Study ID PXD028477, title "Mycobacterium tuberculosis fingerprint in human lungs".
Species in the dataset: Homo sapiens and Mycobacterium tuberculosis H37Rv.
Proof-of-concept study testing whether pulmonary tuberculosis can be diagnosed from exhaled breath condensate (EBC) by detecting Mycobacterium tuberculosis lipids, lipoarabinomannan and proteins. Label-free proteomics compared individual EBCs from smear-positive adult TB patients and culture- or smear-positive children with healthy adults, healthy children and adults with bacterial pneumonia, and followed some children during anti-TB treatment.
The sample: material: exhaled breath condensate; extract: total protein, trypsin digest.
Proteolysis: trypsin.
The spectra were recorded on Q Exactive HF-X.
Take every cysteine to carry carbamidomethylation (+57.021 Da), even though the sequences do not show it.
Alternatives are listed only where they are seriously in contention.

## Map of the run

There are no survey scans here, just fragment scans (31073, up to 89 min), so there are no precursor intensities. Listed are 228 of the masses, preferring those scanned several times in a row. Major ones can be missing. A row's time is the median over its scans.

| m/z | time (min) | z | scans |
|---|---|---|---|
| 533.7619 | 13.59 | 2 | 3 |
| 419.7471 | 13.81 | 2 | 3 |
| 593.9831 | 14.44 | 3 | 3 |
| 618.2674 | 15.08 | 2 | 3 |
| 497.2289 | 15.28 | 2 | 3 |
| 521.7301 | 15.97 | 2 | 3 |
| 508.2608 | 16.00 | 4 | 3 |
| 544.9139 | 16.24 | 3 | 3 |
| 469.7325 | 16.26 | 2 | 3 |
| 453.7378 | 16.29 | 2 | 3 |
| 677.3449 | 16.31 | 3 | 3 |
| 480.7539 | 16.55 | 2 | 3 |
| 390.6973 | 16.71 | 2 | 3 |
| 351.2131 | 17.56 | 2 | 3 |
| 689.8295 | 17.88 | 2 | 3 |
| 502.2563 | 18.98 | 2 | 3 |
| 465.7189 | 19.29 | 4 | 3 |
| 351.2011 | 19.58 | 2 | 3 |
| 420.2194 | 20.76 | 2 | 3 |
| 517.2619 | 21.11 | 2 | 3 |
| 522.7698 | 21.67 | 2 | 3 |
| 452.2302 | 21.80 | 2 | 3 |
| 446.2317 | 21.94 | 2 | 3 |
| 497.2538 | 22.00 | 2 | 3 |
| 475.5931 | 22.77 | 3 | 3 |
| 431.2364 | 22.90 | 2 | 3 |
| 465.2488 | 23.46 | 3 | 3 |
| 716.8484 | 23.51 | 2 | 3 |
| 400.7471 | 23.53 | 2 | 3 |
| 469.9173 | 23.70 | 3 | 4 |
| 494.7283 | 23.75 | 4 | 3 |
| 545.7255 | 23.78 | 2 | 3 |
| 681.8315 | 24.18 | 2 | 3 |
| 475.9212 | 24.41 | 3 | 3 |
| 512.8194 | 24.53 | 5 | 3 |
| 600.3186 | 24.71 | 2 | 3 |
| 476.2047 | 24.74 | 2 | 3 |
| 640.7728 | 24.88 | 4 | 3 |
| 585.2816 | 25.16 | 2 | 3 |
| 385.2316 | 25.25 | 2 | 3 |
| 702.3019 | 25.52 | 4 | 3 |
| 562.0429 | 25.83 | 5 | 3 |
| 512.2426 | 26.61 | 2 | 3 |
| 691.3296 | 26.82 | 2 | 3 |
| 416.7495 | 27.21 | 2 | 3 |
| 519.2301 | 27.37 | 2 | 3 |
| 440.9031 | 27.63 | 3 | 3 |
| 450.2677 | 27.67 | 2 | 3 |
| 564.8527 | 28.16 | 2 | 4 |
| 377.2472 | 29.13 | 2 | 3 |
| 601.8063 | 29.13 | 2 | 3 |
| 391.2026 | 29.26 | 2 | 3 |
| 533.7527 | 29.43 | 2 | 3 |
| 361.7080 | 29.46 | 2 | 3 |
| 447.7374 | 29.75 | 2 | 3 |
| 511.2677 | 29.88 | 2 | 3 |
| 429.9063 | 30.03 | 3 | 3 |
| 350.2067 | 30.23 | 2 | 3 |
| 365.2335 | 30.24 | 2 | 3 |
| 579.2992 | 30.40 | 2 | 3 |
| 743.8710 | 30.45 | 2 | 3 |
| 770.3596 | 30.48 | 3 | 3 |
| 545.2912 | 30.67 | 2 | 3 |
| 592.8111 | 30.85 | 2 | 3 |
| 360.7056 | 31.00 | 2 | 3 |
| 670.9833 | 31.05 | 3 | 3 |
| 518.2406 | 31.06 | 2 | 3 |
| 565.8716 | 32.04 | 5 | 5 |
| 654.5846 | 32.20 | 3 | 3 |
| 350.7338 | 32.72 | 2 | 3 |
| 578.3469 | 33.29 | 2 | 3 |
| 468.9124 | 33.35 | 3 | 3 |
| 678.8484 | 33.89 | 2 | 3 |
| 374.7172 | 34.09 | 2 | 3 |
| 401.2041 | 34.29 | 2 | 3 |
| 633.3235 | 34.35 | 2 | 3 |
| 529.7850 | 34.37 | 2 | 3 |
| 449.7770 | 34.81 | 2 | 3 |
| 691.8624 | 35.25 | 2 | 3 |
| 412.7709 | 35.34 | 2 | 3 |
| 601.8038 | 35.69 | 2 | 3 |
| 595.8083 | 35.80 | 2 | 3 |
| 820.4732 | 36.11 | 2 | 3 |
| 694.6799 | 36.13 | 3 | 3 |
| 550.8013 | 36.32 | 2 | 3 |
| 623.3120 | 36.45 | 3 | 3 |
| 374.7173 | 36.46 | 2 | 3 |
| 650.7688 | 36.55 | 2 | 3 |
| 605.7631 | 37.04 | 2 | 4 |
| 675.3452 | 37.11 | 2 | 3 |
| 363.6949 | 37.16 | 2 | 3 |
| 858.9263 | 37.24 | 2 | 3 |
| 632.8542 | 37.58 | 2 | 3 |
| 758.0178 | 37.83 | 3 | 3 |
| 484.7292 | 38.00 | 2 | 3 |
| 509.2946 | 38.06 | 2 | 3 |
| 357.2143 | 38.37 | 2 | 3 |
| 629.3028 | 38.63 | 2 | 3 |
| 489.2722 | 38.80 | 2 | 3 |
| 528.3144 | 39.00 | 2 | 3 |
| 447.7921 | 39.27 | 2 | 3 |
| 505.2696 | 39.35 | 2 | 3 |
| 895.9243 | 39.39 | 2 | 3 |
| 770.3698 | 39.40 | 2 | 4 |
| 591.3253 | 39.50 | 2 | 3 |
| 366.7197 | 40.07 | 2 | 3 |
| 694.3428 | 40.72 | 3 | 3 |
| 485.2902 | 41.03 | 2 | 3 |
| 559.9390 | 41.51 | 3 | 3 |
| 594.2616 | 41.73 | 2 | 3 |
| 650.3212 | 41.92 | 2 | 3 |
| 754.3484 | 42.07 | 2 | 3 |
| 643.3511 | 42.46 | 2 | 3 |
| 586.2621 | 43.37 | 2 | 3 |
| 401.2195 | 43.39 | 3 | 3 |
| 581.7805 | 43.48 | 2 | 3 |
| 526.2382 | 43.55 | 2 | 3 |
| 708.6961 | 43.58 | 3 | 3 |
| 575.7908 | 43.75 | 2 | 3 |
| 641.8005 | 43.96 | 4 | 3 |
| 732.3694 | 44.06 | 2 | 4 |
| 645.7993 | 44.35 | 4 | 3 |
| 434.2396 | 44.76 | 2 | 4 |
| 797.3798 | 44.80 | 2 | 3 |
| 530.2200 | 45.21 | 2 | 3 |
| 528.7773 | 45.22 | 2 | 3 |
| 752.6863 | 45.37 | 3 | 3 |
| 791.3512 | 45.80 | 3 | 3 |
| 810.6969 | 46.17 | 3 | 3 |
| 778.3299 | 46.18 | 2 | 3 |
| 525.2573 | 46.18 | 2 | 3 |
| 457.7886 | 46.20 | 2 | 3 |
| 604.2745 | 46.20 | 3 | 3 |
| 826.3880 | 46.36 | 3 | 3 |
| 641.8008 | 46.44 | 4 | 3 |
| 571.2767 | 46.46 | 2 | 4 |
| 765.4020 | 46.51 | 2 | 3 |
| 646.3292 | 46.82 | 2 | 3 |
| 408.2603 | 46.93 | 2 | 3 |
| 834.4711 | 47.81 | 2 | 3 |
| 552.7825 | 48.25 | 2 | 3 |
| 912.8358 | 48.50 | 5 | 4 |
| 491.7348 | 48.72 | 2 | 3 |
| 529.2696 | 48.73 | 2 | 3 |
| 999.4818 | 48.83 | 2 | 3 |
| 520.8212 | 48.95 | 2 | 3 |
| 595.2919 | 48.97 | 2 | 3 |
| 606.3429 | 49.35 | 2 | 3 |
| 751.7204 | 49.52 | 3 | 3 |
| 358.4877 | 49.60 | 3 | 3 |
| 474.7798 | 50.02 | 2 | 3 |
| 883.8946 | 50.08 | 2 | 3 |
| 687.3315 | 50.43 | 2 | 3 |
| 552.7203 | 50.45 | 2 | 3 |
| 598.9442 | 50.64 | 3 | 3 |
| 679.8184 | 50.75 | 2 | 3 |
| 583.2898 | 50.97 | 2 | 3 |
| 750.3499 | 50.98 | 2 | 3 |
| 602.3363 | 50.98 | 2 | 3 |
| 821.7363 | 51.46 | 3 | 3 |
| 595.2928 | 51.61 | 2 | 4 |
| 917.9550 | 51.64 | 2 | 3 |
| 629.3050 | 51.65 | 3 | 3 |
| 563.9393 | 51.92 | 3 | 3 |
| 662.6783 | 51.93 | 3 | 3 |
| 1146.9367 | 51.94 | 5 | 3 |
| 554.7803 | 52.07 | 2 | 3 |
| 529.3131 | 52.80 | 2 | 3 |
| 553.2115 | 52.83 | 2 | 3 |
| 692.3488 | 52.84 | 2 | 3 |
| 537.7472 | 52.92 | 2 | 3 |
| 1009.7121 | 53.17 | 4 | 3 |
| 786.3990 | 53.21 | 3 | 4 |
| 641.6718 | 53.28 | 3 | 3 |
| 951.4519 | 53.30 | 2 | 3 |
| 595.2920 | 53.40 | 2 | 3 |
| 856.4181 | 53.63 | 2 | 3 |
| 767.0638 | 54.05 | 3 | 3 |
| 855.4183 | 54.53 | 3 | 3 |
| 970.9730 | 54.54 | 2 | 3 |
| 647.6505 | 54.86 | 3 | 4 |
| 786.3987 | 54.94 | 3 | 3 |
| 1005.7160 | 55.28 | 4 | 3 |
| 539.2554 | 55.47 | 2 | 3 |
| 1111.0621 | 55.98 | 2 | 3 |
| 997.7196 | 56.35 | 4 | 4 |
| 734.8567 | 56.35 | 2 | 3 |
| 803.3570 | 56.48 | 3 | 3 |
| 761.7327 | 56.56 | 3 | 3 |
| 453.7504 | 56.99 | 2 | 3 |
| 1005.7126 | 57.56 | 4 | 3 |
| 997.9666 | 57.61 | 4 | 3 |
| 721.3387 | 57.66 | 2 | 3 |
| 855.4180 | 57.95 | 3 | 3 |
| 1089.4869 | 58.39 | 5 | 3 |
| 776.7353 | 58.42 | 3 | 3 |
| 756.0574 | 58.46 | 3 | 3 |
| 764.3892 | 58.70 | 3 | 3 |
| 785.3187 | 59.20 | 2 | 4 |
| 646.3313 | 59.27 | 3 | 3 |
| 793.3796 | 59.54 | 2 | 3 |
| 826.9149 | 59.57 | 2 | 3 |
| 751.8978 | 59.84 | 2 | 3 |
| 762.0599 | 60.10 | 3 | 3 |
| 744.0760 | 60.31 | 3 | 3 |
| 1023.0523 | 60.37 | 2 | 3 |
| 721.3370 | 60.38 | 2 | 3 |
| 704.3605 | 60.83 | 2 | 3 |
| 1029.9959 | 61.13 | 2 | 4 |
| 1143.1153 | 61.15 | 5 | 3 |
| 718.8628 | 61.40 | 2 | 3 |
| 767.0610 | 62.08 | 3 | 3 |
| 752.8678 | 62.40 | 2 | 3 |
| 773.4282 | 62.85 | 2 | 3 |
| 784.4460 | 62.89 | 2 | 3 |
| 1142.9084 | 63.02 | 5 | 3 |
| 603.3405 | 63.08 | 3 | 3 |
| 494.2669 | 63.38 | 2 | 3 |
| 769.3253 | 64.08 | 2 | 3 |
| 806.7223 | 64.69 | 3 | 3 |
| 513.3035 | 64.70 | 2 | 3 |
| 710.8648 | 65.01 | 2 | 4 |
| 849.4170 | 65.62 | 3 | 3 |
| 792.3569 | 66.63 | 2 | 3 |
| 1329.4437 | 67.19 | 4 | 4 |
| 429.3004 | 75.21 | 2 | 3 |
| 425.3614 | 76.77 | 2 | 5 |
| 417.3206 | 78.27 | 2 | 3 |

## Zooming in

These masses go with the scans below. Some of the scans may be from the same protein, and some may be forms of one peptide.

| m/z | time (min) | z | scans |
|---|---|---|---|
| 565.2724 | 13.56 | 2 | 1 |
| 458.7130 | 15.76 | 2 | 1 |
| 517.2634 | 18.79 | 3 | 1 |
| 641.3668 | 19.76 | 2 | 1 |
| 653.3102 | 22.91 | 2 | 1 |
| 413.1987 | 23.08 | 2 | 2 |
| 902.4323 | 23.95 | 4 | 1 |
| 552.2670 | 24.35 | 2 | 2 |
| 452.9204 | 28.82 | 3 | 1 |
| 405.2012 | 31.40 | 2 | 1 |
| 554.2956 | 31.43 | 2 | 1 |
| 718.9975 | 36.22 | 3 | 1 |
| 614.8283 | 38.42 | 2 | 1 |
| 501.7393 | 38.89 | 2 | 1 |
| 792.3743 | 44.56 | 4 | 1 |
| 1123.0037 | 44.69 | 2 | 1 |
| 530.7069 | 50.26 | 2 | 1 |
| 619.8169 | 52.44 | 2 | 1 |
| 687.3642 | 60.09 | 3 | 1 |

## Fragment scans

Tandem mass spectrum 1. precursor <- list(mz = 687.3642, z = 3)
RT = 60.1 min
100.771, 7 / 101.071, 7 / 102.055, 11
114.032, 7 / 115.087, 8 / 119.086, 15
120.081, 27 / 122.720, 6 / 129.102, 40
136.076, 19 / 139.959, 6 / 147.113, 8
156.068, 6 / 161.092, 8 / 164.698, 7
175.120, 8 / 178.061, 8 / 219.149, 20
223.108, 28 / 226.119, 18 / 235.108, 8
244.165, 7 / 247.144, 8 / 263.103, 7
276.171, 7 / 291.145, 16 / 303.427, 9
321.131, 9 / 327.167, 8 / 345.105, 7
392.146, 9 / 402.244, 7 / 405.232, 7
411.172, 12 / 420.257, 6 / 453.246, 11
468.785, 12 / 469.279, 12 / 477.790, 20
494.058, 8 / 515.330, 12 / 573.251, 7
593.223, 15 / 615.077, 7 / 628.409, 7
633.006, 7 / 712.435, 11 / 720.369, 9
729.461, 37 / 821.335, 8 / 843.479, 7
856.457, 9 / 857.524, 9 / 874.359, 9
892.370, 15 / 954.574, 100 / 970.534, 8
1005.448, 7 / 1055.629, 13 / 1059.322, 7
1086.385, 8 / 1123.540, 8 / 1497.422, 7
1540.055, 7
Proposed peptide: M(ox)TTQDVEAITPQTLINIR, 0.99
Labelled peaks: 101.071 immonium Q, 102.055 immonium E, 175.120 y1, 327.167 internal TPQ, 402.244 y3, 420.257 y7-H2O²⁺, 468.785 y8-H2O²⁺, 469.279 y8-NH3²⁺, 477.790 y8²⁺, 515.330 y4, 593.223 b5, 628.409 y5, 712.435 y6-NH3, 729.461 y6, 821.335 b7, 857.524 y7, 874.359 b8-H2O, 892.370 b8, 954.574 y8, 1005.448 b9, 1055.629 y9

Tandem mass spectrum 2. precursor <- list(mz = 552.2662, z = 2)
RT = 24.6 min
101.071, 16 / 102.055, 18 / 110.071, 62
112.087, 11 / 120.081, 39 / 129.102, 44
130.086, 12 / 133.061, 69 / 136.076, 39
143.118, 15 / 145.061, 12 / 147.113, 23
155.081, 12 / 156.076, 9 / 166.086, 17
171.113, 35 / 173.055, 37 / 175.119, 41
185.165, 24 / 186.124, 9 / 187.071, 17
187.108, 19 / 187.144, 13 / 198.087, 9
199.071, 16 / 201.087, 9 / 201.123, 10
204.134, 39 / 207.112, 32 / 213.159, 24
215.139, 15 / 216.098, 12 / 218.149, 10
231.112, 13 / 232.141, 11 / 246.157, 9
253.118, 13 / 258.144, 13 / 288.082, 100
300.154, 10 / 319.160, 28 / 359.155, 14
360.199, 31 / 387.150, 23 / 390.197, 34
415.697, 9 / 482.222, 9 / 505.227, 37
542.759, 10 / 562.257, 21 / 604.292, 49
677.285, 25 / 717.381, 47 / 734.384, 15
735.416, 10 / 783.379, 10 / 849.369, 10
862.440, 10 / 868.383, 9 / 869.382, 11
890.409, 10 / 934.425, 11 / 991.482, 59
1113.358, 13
Proposed peptide: DGDVLVDADGK, 0.99
Labelled peaks: 129.102 y1-H2O, 130.086 y1-NH3, 145.061 a2, 147.113 y1, 173.055 b2, 186.124 y2-H2O, 187.108 y2-NH3, 204.134 y2, 253.118 y5²⁺, 288.082 b3, 319.160 y3, 359.155 a4, 387.150 b4, 390.197 y4, 482.222 b5-H2O, 505.227 y5, 604.292 y6, 717.381 y7
Looks chimeric with: QDLLDHGSIDSDGQR (3+, m/z 552.59): 175.119 y1, 360.199 y3, 562.257 y5, 677.285 y6, 934.425 y9

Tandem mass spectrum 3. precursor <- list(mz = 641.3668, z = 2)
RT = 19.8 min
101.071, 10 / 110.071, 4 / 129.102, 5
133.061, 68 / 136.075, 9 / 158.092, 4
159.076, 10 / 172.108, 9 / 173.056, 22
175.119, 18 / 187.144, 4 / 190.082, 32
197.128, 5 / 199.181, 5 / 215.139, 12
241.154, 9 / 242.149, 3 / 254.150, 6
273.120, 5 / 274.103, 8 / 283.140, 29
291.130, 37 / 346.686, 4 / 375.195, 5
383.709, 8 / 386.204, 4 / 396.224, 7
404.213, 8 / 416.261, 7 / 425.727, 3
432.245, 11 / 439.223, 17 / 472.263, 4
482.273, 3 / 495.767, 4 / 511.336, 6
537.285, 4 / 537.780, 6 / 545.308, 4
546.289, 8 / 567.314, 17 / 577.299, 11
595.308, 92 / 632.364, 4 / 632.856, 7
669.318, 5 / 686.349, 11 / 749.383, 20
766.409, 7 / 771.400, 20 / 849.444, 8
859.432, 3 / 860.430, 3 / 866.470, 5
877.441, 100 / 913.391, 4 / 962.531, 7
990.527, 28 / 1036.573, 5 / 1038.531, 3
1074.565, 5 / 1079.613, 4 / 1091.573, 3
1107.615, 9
Proposed peptide: LLQRPEEVAAR, 0.90
Labelled peaks: 101.071 immonium Q, 158.092 y1-NH3, 175.119 y1, 199.181 a2, 386.204 y7²⁺, 416.261 y4, 511.336 b4, 545.308 y5, 632.364 precursor-H2O²⁺, 632.856 precursor-NH3²⁺, 771.400 y7, 849.444 b7-NH3, 866.470 b7, 1036.573 b9, 1038.531 y9-NH3, 1107.615 b10

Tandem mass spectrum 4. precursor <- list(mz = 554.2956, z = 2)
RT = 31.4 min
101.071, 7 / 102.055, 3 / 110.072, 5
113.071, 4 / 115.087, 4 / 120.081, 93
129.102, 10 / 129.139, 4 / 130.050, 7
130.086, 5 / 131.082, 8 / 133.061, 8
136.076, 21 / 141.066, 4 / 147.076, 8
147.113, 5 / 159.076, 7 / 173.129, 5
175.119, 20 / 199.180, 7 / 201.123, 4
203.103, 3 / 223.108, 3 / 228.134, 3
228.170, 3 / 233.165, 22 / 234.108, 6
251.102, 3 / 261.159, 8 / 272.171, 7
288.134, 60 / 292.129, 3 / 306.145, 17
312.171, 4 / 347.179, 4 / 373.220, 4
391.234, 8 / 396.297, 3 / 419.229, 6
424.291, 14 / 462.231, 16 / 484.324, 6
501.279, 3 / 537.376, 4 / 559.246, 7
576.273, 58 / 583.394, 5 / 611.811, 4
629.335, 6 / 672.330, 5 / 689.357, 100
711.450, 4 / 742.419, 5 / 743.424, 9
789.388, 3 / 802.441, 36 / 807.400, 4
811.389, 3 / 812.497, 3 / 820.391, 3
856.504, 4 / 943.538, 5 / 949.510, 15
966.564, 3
Proposed peptide: GTFIINGTER, 0.99
Labelled peaks: 102.055 immonium E, 120.081 immonium F, 131.082 a2, 141.066 b2-H2O, 159.076 b2, 175.119 y1, 228.134 internal IN, 233.165 internal FI-CO, 261.159 internal FI, 288.134 b3-H2O, 306.145 b3, 391.234 a4, 419.229 b4, 462.231 y4, 559.246 y5-NH3, 576.273 y5, 629.335 b6-NH3, 672.330 y6-NH3, 689.357 y6, 802.441 y7, 949.510 y8

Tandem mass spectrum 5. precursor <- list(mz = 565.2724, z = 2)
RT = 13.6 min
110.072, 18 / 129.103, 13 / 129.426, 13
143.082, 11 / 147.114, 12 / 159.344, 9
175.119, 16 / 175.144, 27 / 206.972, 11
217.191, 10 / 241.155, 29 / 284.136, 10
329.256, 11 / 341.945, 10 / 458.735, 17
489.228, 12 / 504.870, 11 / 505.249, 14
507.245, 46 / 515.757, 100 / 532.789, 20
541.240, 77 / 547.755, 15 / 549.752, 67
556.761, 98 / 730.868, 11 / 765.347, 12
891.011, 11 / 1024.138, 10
Proposed peptide: not identified

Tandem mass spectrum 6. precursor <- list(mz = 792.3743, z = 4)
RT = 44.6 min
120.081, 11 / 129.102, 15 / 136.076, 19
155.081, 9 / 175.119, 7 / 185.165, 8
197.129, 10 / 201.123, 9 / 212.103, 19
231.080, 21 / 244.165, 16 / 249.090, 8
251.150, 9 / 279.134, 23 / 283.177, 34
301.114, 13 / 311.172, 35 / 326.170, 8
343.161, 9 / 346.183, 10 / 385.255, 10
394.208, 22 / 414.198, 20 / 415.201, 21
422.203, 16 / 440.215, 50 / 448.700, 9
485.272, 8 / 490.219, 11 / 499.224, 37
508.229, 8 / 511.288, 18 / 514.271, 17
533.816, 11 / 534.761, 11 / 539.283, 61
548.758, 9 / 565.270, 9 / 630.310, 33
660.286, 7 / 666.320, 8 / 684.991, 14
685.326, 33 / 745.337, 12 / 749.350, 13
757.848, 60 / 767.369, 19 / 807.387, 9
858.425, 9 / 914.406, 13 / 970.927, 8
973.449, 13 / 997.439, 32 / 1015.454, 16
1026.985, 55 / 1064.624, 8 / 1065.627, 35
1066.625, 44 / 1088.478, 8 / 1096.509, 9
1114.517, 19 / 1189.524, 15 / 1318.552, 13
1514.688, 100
Proposed peptide: LHEGQTTM(ox)TVPGGVEVPVETDDIDHFGNR, 0.99
Labelled peaks: 120.081 immonium F, 155.081 internal PG, 175.119 y1, 197.129 internal VP, 201.123 internal TV, 212.103 internal PGG, 231.080 internal TM(ox)-H2O, 249.090 internal TM(ox), 251.150 b2, 311.172 internal VPGG, 326.170 internal EVP, 343.161 internal GGVE, 346.183 y3, 440.215 internal PGGVE, 448.700 b8-H2O²⁺, 499.224 b9-H2O²⁺, 508.229 b9²⁺, 539.283 internal PGGVEV, 548.758 b10-H2O²⁺, 565.270 b5, 630.310 y5, 666.320 b6, 684.991 y19³⁺, 685.326 y19³⁺+i, 745.337 y6, 757.848 y13²⁺, 767.369 b7, 807.387 y14²⁺, 858.425 y7, 914.406 b8, 973.449 y8, 997.439 b9-H2O, 1015.454 b9, 1026.985 y19²⁺, 1088.478 y9, 1096.509 b10-H2O, 1114.517 b10, 1189.524 y10, 1514.688 y13

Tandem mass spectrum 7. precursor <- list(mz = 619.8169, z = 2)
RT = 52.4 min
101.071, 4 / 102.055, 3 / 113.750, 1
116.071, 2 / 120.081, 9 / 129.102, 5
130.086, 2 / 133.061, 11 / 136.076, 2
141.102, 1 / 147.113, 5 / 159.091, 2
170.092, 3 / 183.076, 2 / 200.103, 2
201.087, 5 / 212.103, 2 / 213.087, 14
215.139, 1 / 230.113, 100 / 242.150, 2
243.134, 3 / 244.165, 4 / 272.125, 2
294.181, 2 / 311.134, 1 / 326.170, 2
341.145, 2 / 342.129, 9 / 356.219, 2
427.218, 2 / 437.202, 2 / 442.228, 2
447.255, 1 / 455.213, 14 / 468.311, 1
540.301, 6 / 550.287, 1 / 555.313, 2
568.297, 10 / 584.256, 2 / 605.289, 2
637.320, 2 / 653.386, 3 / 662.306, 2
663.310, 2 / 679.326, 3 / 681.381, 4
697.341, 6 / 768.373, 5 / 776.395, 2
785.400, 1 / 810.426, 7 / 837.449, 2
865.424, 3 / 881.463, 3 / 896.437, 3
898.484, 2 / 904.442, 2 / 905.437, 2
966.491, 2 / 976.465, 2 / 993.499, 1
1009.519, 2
Proposed peptide: LPDELLEAQPN, 0.99
Labelled peaks: 101.071 immonium Q, 102.055 immonium E, 133.061 y1, 183.076 internal EA-H2O, 200.103 internal AQ, 201.087 internal EA, 212.103 y2-H2O, 213.087 y2-NH3, 215.139 internal EL-CO, 230.113 y2, 243.134 internal EL, 326.170 b3, 341.145 y3-NH3, 342.129 internal PDE, 356.219 internal ELL, 427.218 a4, 437.202 b4-H2O, 442.228 internal LEAQ, 455.213 b4, 540.301 a5, 550.287 b5-H2O, 568.297 b5, 653.386 a6, 681.381 b6, 697.341 internal PDELLE, 810.426 b7, 881.463 b8, 896.437 y8-NH3, 1009.519 b9

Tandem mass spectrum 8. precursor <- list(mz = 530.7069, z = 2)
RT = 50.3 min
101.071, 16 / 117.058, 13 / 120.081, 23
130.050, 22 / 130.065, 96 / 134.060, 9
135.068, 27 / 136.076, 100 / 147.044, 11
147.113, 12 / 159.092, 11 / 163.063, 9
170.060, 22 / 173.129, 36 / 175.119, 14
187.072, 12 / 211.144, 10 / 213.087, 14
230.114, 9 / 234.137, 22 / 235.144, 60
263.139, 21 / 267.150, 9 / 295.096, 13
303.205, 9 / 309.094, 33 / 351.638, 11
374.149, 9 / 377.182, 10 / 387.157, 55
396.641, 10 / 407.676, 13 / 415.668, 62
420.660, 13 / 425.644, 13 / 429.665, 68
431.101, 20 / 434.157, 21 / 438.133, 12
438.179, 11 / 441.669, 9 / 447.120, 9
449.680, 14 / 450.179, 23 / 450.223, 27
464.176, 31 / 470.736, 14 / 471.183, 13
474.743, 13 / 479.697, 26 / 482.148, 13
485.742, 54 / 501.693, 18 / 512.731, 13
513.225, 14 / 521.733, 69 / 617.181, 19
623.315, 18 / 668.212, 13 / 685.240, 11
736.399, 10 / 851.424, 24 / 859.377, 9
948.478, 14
Proposed peptide: unassigned

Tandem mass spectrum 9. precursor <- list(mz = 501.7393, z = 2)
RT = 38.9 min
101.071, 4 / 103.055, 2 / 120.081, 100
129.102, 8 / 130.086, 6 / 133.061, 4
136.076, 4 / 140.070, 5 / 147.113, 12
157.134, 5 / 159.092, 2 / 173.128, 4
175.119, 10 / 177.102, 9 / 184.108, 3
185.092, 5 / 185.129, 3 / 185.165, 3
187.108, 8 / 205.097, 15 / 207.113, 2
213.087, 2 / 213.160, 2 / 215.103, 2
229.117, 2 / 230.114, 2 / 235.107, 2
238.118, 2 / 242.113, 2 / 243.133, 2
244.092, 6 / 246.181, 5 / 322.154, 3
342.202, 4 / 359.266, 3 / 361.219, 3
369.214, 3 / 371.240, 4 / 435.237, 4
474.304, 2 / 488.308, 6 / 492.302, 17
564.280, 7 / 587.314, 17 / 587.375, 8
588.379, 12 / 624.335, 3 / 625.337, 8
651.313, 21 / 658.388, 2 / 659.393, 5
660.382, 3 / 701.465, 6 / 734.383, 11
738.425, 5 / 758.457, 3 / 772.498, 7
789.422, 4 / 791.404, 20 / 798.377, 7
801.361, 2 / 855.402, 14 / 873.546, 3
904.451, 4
Proposed peptide: FGFSEIM(ox)R, 0.99
Labelled peaks: 120.081 immonium F, 175.119 y1, 177.102 a2, 205.097 b2, 207.113 internal FS-CO, 235.107 internal FS, 243.133 internal EI, 322.154 y2, 371.240 y3-CH4SO, 435.237 y3, 564.280 y4, 587.314 y5-CH4SO, 651.313 y5, 734.383 y6-CH4SO, 791.404 y7-CH4SO, 798.377 y6, 855.402 y7
Looks chimeric with: VDEWISVR (2+, m/z 502.26): 215.103 b2, 361.219 y3, 474.304 y4, 660.382 y5, 789.422 y6, 904.451 y7

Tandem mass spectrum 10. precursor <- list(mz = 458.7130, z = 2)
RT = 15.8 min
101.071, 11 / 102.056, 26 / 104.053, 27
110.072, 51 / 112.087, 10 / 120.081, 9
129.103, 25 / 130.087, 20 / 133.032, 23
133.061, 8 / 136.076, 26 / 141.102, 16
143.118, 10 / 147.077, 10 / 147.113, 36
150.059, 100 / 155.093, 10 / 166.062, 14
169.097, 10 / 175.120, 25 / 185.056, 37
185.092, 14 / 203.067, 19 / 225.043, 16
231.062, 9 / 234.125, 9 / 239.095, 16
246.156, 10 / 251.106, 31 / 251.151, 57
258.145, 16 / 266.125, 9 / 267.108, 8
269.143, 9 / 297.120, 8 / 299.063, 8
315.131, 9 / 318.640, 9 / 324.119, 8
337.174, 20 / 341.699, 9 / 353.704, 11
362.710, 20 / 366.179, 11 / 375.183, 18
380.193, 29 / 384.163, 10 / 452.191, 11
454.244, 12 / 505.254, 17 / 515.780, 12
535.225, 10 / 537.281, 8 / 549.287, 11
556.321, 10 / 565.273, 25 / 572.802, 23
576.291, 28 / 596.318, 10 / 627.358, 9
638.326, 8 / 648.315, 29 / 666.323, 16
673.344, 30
Relative to scan 6, this peptide measures about 2250.06 Da lighter. The peaks in common include that scan's b2, b5 and b6.
Proposed peptide: LHEGQTTM, 0.98
Labelled peaks: 101.071 immonium Q, 102.056 immonium E, 104.053 immonium M, 110.072 immonium H, 150.059 y1, 251.106 y2, 251.151 b2, 297.120 internal EGQ-H2O, 315.131 internal EGQ, 375.183 b7-H2O²⁺, 380.193 b3, 452.191 internal HEGQ, 537.281 a5, 565.273 b5, 638.326 a6, 648.315 b6-H2O, 666.323 b6

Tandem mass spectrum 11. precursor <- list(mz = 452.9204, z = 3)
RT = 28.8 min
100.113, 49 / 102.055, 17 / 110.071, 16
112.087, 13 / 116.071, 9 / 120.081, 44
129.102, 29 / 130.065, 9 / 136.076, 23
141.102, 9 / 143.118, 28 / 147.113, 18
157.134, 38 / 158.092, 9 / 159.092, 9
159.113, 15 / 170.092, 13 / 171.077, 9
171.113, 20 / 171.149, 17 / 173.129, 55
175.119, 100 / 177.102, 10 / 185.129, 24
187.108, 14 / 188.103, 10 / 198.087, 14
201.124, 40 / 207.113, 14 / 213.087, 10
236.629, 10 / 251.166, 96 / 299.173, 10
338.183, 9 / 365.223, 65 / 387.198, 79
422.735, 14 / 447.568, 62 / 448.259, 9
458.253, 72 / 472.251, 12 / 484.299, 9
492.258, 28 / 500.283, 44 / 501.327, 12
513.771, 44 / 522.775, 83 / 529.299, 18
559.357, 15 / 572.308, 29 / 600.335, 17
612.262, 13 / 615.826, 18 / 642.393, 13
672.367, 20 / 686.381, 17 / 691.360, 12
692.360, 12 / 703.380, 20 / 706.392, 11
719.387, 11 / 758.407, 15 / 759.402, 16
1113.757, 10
Proposed peptide: KSEALAASVLPDR, 0.99
Labelled peaks: 102.055 immonium E, 112.087 immonium R-NH3, 158.092 y1-NH3, 175.119 y1, 387.198 y3, 500.283 y4, 529.299 b5, 600.335 b6, 686.381 y6, 758.407 b8

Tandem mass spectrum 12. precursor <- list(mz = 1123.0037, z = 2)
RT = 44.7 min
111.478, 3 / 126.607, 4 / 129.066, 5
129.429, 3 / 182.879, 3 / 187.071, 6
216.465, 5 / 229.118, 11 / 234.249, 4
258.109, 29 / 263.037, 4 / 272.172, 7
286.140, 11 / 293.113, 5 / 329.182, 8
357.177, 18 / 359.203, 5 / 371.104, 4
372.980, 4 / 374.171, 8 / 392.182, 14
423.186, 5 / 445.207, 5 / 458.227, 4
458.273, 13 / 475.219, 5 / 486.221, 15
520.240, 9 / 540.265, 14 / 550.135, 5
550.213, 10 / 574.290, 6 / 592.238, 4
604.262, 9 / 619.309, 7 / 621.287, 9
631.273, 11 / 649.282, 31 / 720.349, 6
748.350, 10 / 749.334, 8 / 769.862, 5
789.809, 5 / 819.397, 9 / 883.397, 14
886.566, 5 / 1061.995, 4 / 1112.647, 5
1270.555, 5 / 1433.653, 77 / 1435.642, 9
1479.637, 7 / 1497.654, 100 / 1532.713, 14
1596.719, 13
Proposed peptide: AGEVEYVPSSEVDYM(ox)DVSPR, 0.99
Labelled peaks: 129.066 b2, 187.071 internal GE, 229.118 internal EV, 258.109 b3, 272.172 y2, 286.140 internal GEV, 293.113 internal EY, 329.182 a4, 357.177 b4, 359.203 y3, 374.171 internal VEY-H2O, 392.182 internal VEY, 458.227 a5, 458.273 y4, 486.221 b5, 621.287 a6, 631.273 b6-H2O, 649.282 b6, 748.350 b7, 749.334 y13²⁺, 819.397 y7-CH4SO, 883.397 y7, 1433.653 y13-CH4SO, 1479.637 y13-H2O, 1497.654 y13, 1596.719 y14

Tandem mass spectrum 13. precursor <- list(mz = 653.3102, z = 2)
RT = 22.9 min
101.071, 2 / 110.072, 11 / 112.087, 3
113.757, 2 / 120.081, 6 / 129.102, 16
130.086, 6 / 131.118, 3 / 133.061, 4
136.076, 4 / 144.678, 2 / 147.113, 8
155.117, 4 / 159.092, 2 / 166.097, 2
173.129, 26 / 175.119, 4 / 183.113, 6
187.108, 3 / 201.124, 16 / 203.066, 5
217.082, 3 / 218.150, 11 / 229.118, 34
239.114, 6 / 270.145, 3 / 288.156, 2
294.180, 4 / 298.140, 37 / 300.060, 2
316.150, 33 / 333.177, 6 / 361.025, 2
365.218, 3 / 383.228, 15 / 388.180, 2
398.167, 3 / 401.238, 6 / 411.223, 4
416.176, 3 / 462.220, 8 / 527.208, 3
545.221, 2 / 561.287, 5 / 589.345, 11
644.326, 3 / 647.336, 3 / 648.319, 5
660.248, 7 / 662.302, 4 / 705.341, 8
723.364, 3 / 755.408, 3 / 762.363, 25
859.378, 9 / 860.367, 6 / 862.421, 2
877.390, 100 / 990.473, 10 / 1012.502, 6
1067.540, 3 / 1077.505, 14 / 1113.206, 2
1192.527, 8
Proposed peptide: LDSIN(deam)GGSVEDAK, 0.99
Labelled peaks: 129.102 y1-H2O, 130.086 y1-NH3, 147.113 y1, 187.108 internal SV, 201.124 a2, 203.066 internal DS, 218.150 y2, 229.118 b2, 288.156 a3, 298.140 b3-H2O, 316.150 b3, 333.177 y3, 411.223 b4-H2O, 462.220 y4, 561.287 y5, 648.319 y6, 705.341 y7, 762.363 y8, 859.378 y9-H2O, 860.367 y9-NH3, 877.390 y9, 990.473 y10, 1077.505 y11, 1192.527 y12

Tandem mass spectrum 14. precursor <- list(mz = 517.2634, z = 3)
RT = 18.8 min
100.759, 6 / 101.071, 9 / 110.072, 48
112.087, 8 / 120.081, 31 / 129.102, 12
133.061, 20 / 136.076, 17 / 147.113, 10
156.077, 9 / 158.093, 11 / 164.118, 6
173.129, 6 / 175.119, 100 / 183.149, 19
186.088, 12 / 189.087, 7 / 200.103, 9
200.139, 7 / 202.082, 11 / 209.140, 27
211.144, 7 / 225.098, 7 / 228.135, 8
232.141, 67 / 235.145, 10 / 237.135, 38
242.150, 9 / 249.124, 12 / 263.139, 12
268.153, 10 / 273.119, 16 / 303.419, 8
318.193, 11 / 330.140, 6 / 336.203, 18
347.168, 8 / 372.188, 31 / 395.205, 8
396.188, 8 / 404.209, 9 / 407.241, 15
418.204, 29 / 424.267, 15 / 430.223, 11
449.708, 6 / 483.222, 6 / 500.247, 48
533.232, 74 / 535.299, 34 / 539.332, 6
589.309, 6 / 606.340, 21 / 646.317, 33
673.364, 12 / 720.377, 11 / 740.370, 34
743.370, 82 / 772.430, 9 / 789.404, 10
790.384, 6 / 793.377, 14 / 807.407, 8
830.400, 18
Proposed peptide: HVVAQANSPIDADGR, 0.99
Labelled peaks: 101.071 immonium Q, 110.072 immonium H, 112.087 immonium R-NH3, 158.093 y1-NH3, 175.119 y1, 183.149 internal PI-CO, 186.088 internal AN, 200.103 internal AQ, 202.082 internal NS, 209.140 a2, 211.144 internal PI, 232.141 y2, 237.135 b2, 268.153 b5²⁺, 273.119 internal ANS, 318.193 b3-H2O, 330.140 y3-NH3, 336.203 b3, 347.168 y3, 372.188 y7²⁺, 395.205 b8-H2O²⁺, 404.209 b8²⁺, 407.241 b4, 418.204 y4, 533.232 y5, 535.299 b5, 589.309 b6-NH3, 606.340 b6, 646.317 y6, 720.377 b7, 743.370 y7, 789.404 b8-H2O, 790.384 b8-NH3, 807.407 b8, 830.400 y8

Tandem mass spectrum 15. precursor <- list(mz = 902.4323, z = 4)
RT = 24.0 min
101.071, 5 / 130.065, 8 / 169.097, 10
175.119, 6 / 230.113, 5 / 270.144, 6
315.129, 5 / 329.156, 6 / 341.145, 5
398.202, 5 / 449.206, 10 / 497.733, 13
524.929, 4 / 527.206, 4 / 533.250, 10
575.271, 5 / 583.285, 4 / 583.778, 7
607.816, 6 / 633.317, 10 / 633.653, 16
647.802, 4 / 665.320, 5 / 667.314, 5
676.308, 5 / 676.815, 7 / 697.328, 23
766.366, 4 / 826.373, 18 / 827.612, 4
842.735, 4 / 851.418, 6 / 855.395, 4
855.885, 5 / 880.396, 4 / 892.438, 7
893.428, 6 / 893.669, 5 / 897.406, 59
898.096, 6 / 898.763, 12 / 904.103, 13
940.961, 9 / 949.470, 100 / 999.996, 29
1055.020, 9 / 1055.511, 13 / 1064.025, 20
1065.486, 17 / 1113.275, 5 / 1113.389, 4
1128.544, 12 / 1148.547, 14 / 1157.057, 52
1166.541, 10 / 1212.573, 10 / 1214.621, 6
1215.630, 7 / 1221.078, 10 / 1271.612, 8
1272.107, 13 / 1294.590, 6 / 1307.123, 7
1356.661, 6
Proposed peptide: GDRPPSSEAPATQGEQTPTEQIDSQSQQVRPER, 0.90
Labelled peaks: 101.071 immonium Q, 169.097 internal AP, 175.119 y1, 230.113 internal TQ, 270.144 internal PAT, 315.129 internal QGE, 329.156 b3, 398.202 internal PATQ, 449.206 b9²⁺, 497.733 b10²⁺, 533.250 b11²⁺, 583.778 b12²⁺, 607.816 y10²⁺, 633.317 y16³⁺, 633.653 y16³⁺+i, 647.802 b13²⁺, 665.320 y11²⁺, 667.314 b14-H2O²⁺, 676.308 b14²⁺, 676.815 b14²⁺+i, 697.328 b7, 826.373 b8, 855.395 b17²⁺, 892.438 y15-NH3²⁺, 897.406 b9, 904.103 y24³⁺, 940.961 y16-NH3²⁺, 949.470 y16²⁺, 999.996 y17²⁺, 1055.020 y18-H2O²⁺, 1055.511 y18-NH3²⁺, 1064.025 y18²⁺, 1065.486 b11, 1128.544 y19²⁺, 1157.057 y20²⁺, 1166.541 b12, 1212.573 y21-NH3²⁺, 1214.621 y10, 1215.630 y10+i, 1221.078 y21²⁺, 1271.612 y22²⁺, 1272.107 y22²⁺+i, 1294.590 b13, 1307.123 y23²⁺

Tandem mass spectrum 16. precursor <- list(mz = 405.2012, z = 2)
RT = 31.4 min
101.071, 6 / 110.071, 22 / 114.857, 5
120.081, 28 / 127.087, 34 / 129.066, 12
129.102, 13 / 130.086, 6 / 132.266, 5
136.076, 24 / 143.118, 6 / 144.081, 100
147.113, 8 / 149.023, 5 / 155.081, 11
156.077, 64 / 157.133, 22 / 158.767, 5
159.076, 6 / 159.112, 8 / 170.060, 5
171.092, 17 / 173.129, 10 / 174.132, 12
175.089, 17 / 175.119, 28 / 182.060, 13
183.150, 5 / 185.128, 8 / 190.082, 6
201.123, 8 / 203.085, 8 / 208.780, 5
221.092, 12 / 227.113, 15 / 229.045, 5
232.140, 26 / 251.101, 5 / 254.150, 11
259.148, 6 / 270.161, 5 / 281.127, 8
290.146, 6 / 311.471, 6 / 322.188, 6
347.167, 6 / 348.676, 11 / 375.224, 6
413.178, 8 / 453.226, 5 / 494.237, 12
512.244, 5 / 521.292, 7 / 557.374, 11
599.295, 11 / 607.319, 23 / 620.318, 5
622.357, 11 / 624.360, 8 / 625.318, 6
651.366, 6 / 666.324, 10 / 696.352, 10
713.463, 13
Proposed peptide: AMLFDGR, 0.99
Labelled peaks: 120.081 immonium F, 175.089 a2, 175.119 y1, 203.085 b2, 232.140 y2, 347.167 y3, 494.237 y4, 607.319 y5

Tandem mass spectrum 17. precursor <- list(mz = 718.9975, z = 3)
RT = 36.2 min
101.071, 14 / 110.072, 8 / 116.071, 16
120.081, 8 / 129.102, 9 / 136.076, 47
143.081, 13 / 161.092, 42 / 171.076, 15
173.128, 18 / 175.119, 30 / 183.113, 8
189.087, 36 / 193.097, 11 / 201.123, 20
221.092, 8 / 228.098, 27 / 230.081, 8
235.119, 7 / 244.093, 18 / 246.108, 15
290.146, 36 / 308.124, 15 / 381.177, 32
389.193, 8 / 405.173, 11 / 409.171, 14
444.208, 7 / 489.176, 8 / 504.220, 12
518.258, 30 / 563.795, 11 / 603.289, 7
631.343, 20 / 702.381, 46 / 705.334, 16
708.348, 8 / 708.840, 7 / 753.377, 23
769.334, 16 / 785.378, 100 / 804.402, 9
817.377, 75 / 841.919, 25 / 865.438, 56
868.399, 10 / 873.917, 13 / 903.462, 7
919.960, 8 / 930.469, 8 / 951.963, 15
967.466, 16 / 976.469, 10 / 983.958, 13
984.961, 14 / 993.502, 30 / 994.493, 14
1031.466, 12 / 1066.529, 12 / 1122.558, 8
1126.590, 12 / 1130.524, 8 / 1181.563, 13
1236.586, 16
Proposed peptide: TSGYLPGPHDVYVSM(ox)NM(ox)VR, 0.90
Labelled peaks: 110.072 immonium H, 136.076 immonium Y, 161.092 a2, 171.076 b2-H2O, 175.119 y1, 189.087 b2, 228.098 b3-H2O, 246.108 b3, 308.124 internal SGY, 381.177 a4, 389.193 internal PGPH, 409.171 b4, 504.220 internal PGPHD, 603.289 internal PGPHDV, 705.334 y6-CH4SO, 769.334 y6, 785.378 y14-CH4SO²⁺, 804.402 y7-CH4SO, 817.377 y14²⁺, 841.919 y15-CH4SO²⁺, 868.399 y7, 873.917 y15²⁺, 951.963 y17-CH4SO²⁺, 967.466 y8-CH4SO, 983.958 y17²⁺, 1031.466 y8, 1066.529 y9-CH4SO, 1130.524 y9, 1181.563 y10-CH4SO
Looks chimeric with: VTDQQYAILDDR (2+, m/z 718.85): 201.123 b2, 290.146 y2, 405.173 y3, 444.208 b4, 518.258 y4, 631.343 y5, 702.381 y6, 865.438 y7, 993.502 y8, 1236.586 y10

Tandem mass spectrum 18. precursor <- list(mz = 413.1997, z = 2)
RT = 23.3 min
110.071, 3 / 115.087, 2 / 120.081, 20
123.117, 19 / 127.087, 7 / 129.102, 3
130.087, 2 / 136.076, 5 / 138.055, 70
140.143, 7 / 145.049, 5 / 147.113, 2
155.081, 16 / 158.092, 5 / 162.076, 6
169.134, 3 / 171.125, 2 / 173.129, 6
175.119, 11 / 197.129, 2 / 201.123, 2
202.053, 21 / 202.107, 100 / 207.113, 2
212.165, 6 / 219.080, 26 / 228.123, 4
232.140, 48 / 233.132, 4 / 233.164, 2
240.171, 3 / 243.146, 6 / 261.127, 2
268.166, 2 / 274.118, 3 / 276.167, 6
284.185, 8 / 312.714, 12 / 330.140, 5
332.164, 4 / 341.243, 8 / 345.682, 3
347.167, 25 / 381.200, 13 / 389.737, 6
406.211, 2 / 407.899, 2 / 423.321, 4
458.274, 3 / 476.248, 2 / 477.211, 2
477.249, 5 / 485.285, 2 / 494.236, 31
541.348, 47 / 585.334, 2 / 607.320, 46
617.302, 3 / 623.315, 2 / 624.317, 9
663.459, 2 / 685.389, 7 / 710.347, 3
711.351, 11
Relative to scan 16, the neutral mass is about 16.00 Da heavier. The peaks in common include scan 16's y1, y2, y3, y4 and y5. Moved by the same mass: that scan's b2 to 219.080.
Proposed peptide: AM(ox)LFDGR, 0.99
Labelled peaks: 120.081 immonium F, 155.081 b2-CH4SO, 158.092 y1-NH3, 175.119 y1, 219.080 b2, 232.140 y2, 268.166 b3-CH4SO, 330.140 y3-NH3, 332.164 b3, 347.167 y3, 381.200 precursor-CH4SO²⁺, 477.211 y4-NH3, 494.236 y4, 607.320 y5

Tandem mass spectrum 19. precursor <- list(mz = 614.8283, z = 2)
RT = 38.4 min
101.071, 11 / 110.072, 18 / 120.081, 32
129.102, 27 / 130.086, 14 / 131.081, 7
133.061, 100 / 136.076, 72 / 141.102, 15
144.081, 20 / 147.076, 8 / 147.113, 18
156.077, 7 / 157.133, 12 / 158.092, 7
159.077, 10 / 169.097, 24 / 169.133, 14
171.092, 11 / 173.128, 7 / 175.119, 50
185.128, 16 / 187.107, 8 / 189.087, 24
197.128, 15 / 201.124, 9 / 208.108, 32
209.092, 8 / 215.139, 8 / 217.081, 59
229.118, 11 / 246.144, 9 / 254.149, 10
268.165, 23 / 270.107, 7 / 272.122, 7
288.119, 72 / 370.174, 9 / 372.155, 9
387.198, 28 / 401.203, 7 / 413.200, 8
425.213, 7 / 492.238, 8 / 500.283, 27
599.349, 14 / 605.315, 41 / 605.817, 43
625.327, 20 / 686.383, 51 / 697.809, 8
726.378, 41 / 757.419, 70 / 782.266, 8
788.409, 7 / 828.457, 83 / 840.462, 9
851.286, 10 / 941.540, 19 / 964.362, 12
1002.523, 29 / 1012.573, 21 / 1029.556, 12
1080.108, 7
Against scan 11, the neutral mass is about 128.10 Da lighter. The peaks in common include that scan's y1, y3, y4 and y6. Moved by the same mass: scan 11's b5 to 401.203 (b4 here).
Proposed peptide: SEALAASVLPDR, 0.99
Labelled peaks: 131.081 internal AS-CO, 157.133 internal AL-CO, 158.092 y1-NH3, 159.077 internal AS, 169.097 internal SV-H2O, 175.119 y1, 185.128 internal AL, 187.107 internal SV, 189.087 a2, 217.081 b2, 270.107 b3-H2O, 288.119 b3, 370.174 y3-NH3, 387.198 y3, 401.203 b4, 500.283 y4, 599.349 y5, 686.383 y6, 757.419 y7, 828.457 y8, 941.540 y9, 1012.573 y10

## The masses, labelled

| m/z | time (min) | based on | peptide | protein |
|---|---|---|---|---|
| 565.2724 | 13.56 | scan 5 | unassigned | - |
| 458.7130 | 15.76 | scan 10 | LHEGQTTM | rpoB |
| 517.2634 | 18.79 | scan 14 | HVVAQANSPIDADGR | rpoB |
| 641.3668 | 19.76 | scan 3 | LLQRPEEVAAR | rpsE |
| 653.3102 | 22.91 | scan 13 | LDSIN(deam)GGSVEDAK | rho |
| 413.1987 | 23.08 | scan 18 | AM(ox)LFDGR | rpoB |
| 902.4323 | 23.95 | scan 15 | GDRPPSSEAPATQGEQTPTEQIDSQSQQVRPER | rho |
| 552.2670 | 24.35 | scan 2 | DGDVLVDADGK | rpoB |
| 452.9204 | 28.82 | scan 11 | KSEALAASVLPDR | rpsE |
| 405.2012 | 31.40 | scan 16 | AMLFDGR | rpoB |
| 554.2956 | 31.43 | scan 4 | GTFIINGTER | rpoB |
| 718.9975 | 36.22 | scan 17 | TSGYLPGPHDVYVSM(ox)NM(ox)VR | rho |
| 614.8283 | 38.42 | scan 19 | SEALAASVLPDR | rpsE |
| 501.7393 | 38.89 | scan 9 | FGFSEIM(ox)R | rpoB |
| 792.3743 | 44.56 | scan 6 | LHEGQTTM(ox)TVPGGVEVPVETDDIDHFGNR | rpoB |
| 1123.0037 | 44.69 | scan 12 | AGEVEYVPSSEVDYM(ox)DVSPR | rpoB |
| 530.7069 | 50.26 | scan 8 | unassigned | - |
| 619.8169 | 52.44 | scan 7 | LPDELLEAQPN | rpoB |
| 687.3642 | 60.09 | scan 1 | M(ox)TTQDVEAITPQTLINIR | rpoB |

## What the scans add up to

- Scans 1, 2, 4, 6, 7, 9, 10, 12, 14, 16 and 18: 10 peptides of DNA-directed RNA polymerase subunit beta (rpoB, P9WGY9, Mycobacterium tuberculosis). These scans cover residues 164-173, 252-259, 348-376, 404-421, 539-553, 565-584, 959-969 and 997-1014 of its 1178 residues.
- Scans 3, 11 and 19: 3 peptides of Small ribosomal subunit protein uS5 (rpsE, P9WH33, Mycobacterium tuberculosis). These scans cover residues 177-187 and 206-218 of its 220 residues.
- Scans 13, 15 and 17: 3 peptides of Transcription termination factor Rho (rho, P9WHF3, Mycobacterium tuberculosis). These scans cover residues 92-124, 241-259 and 294-306 of its 602 residues.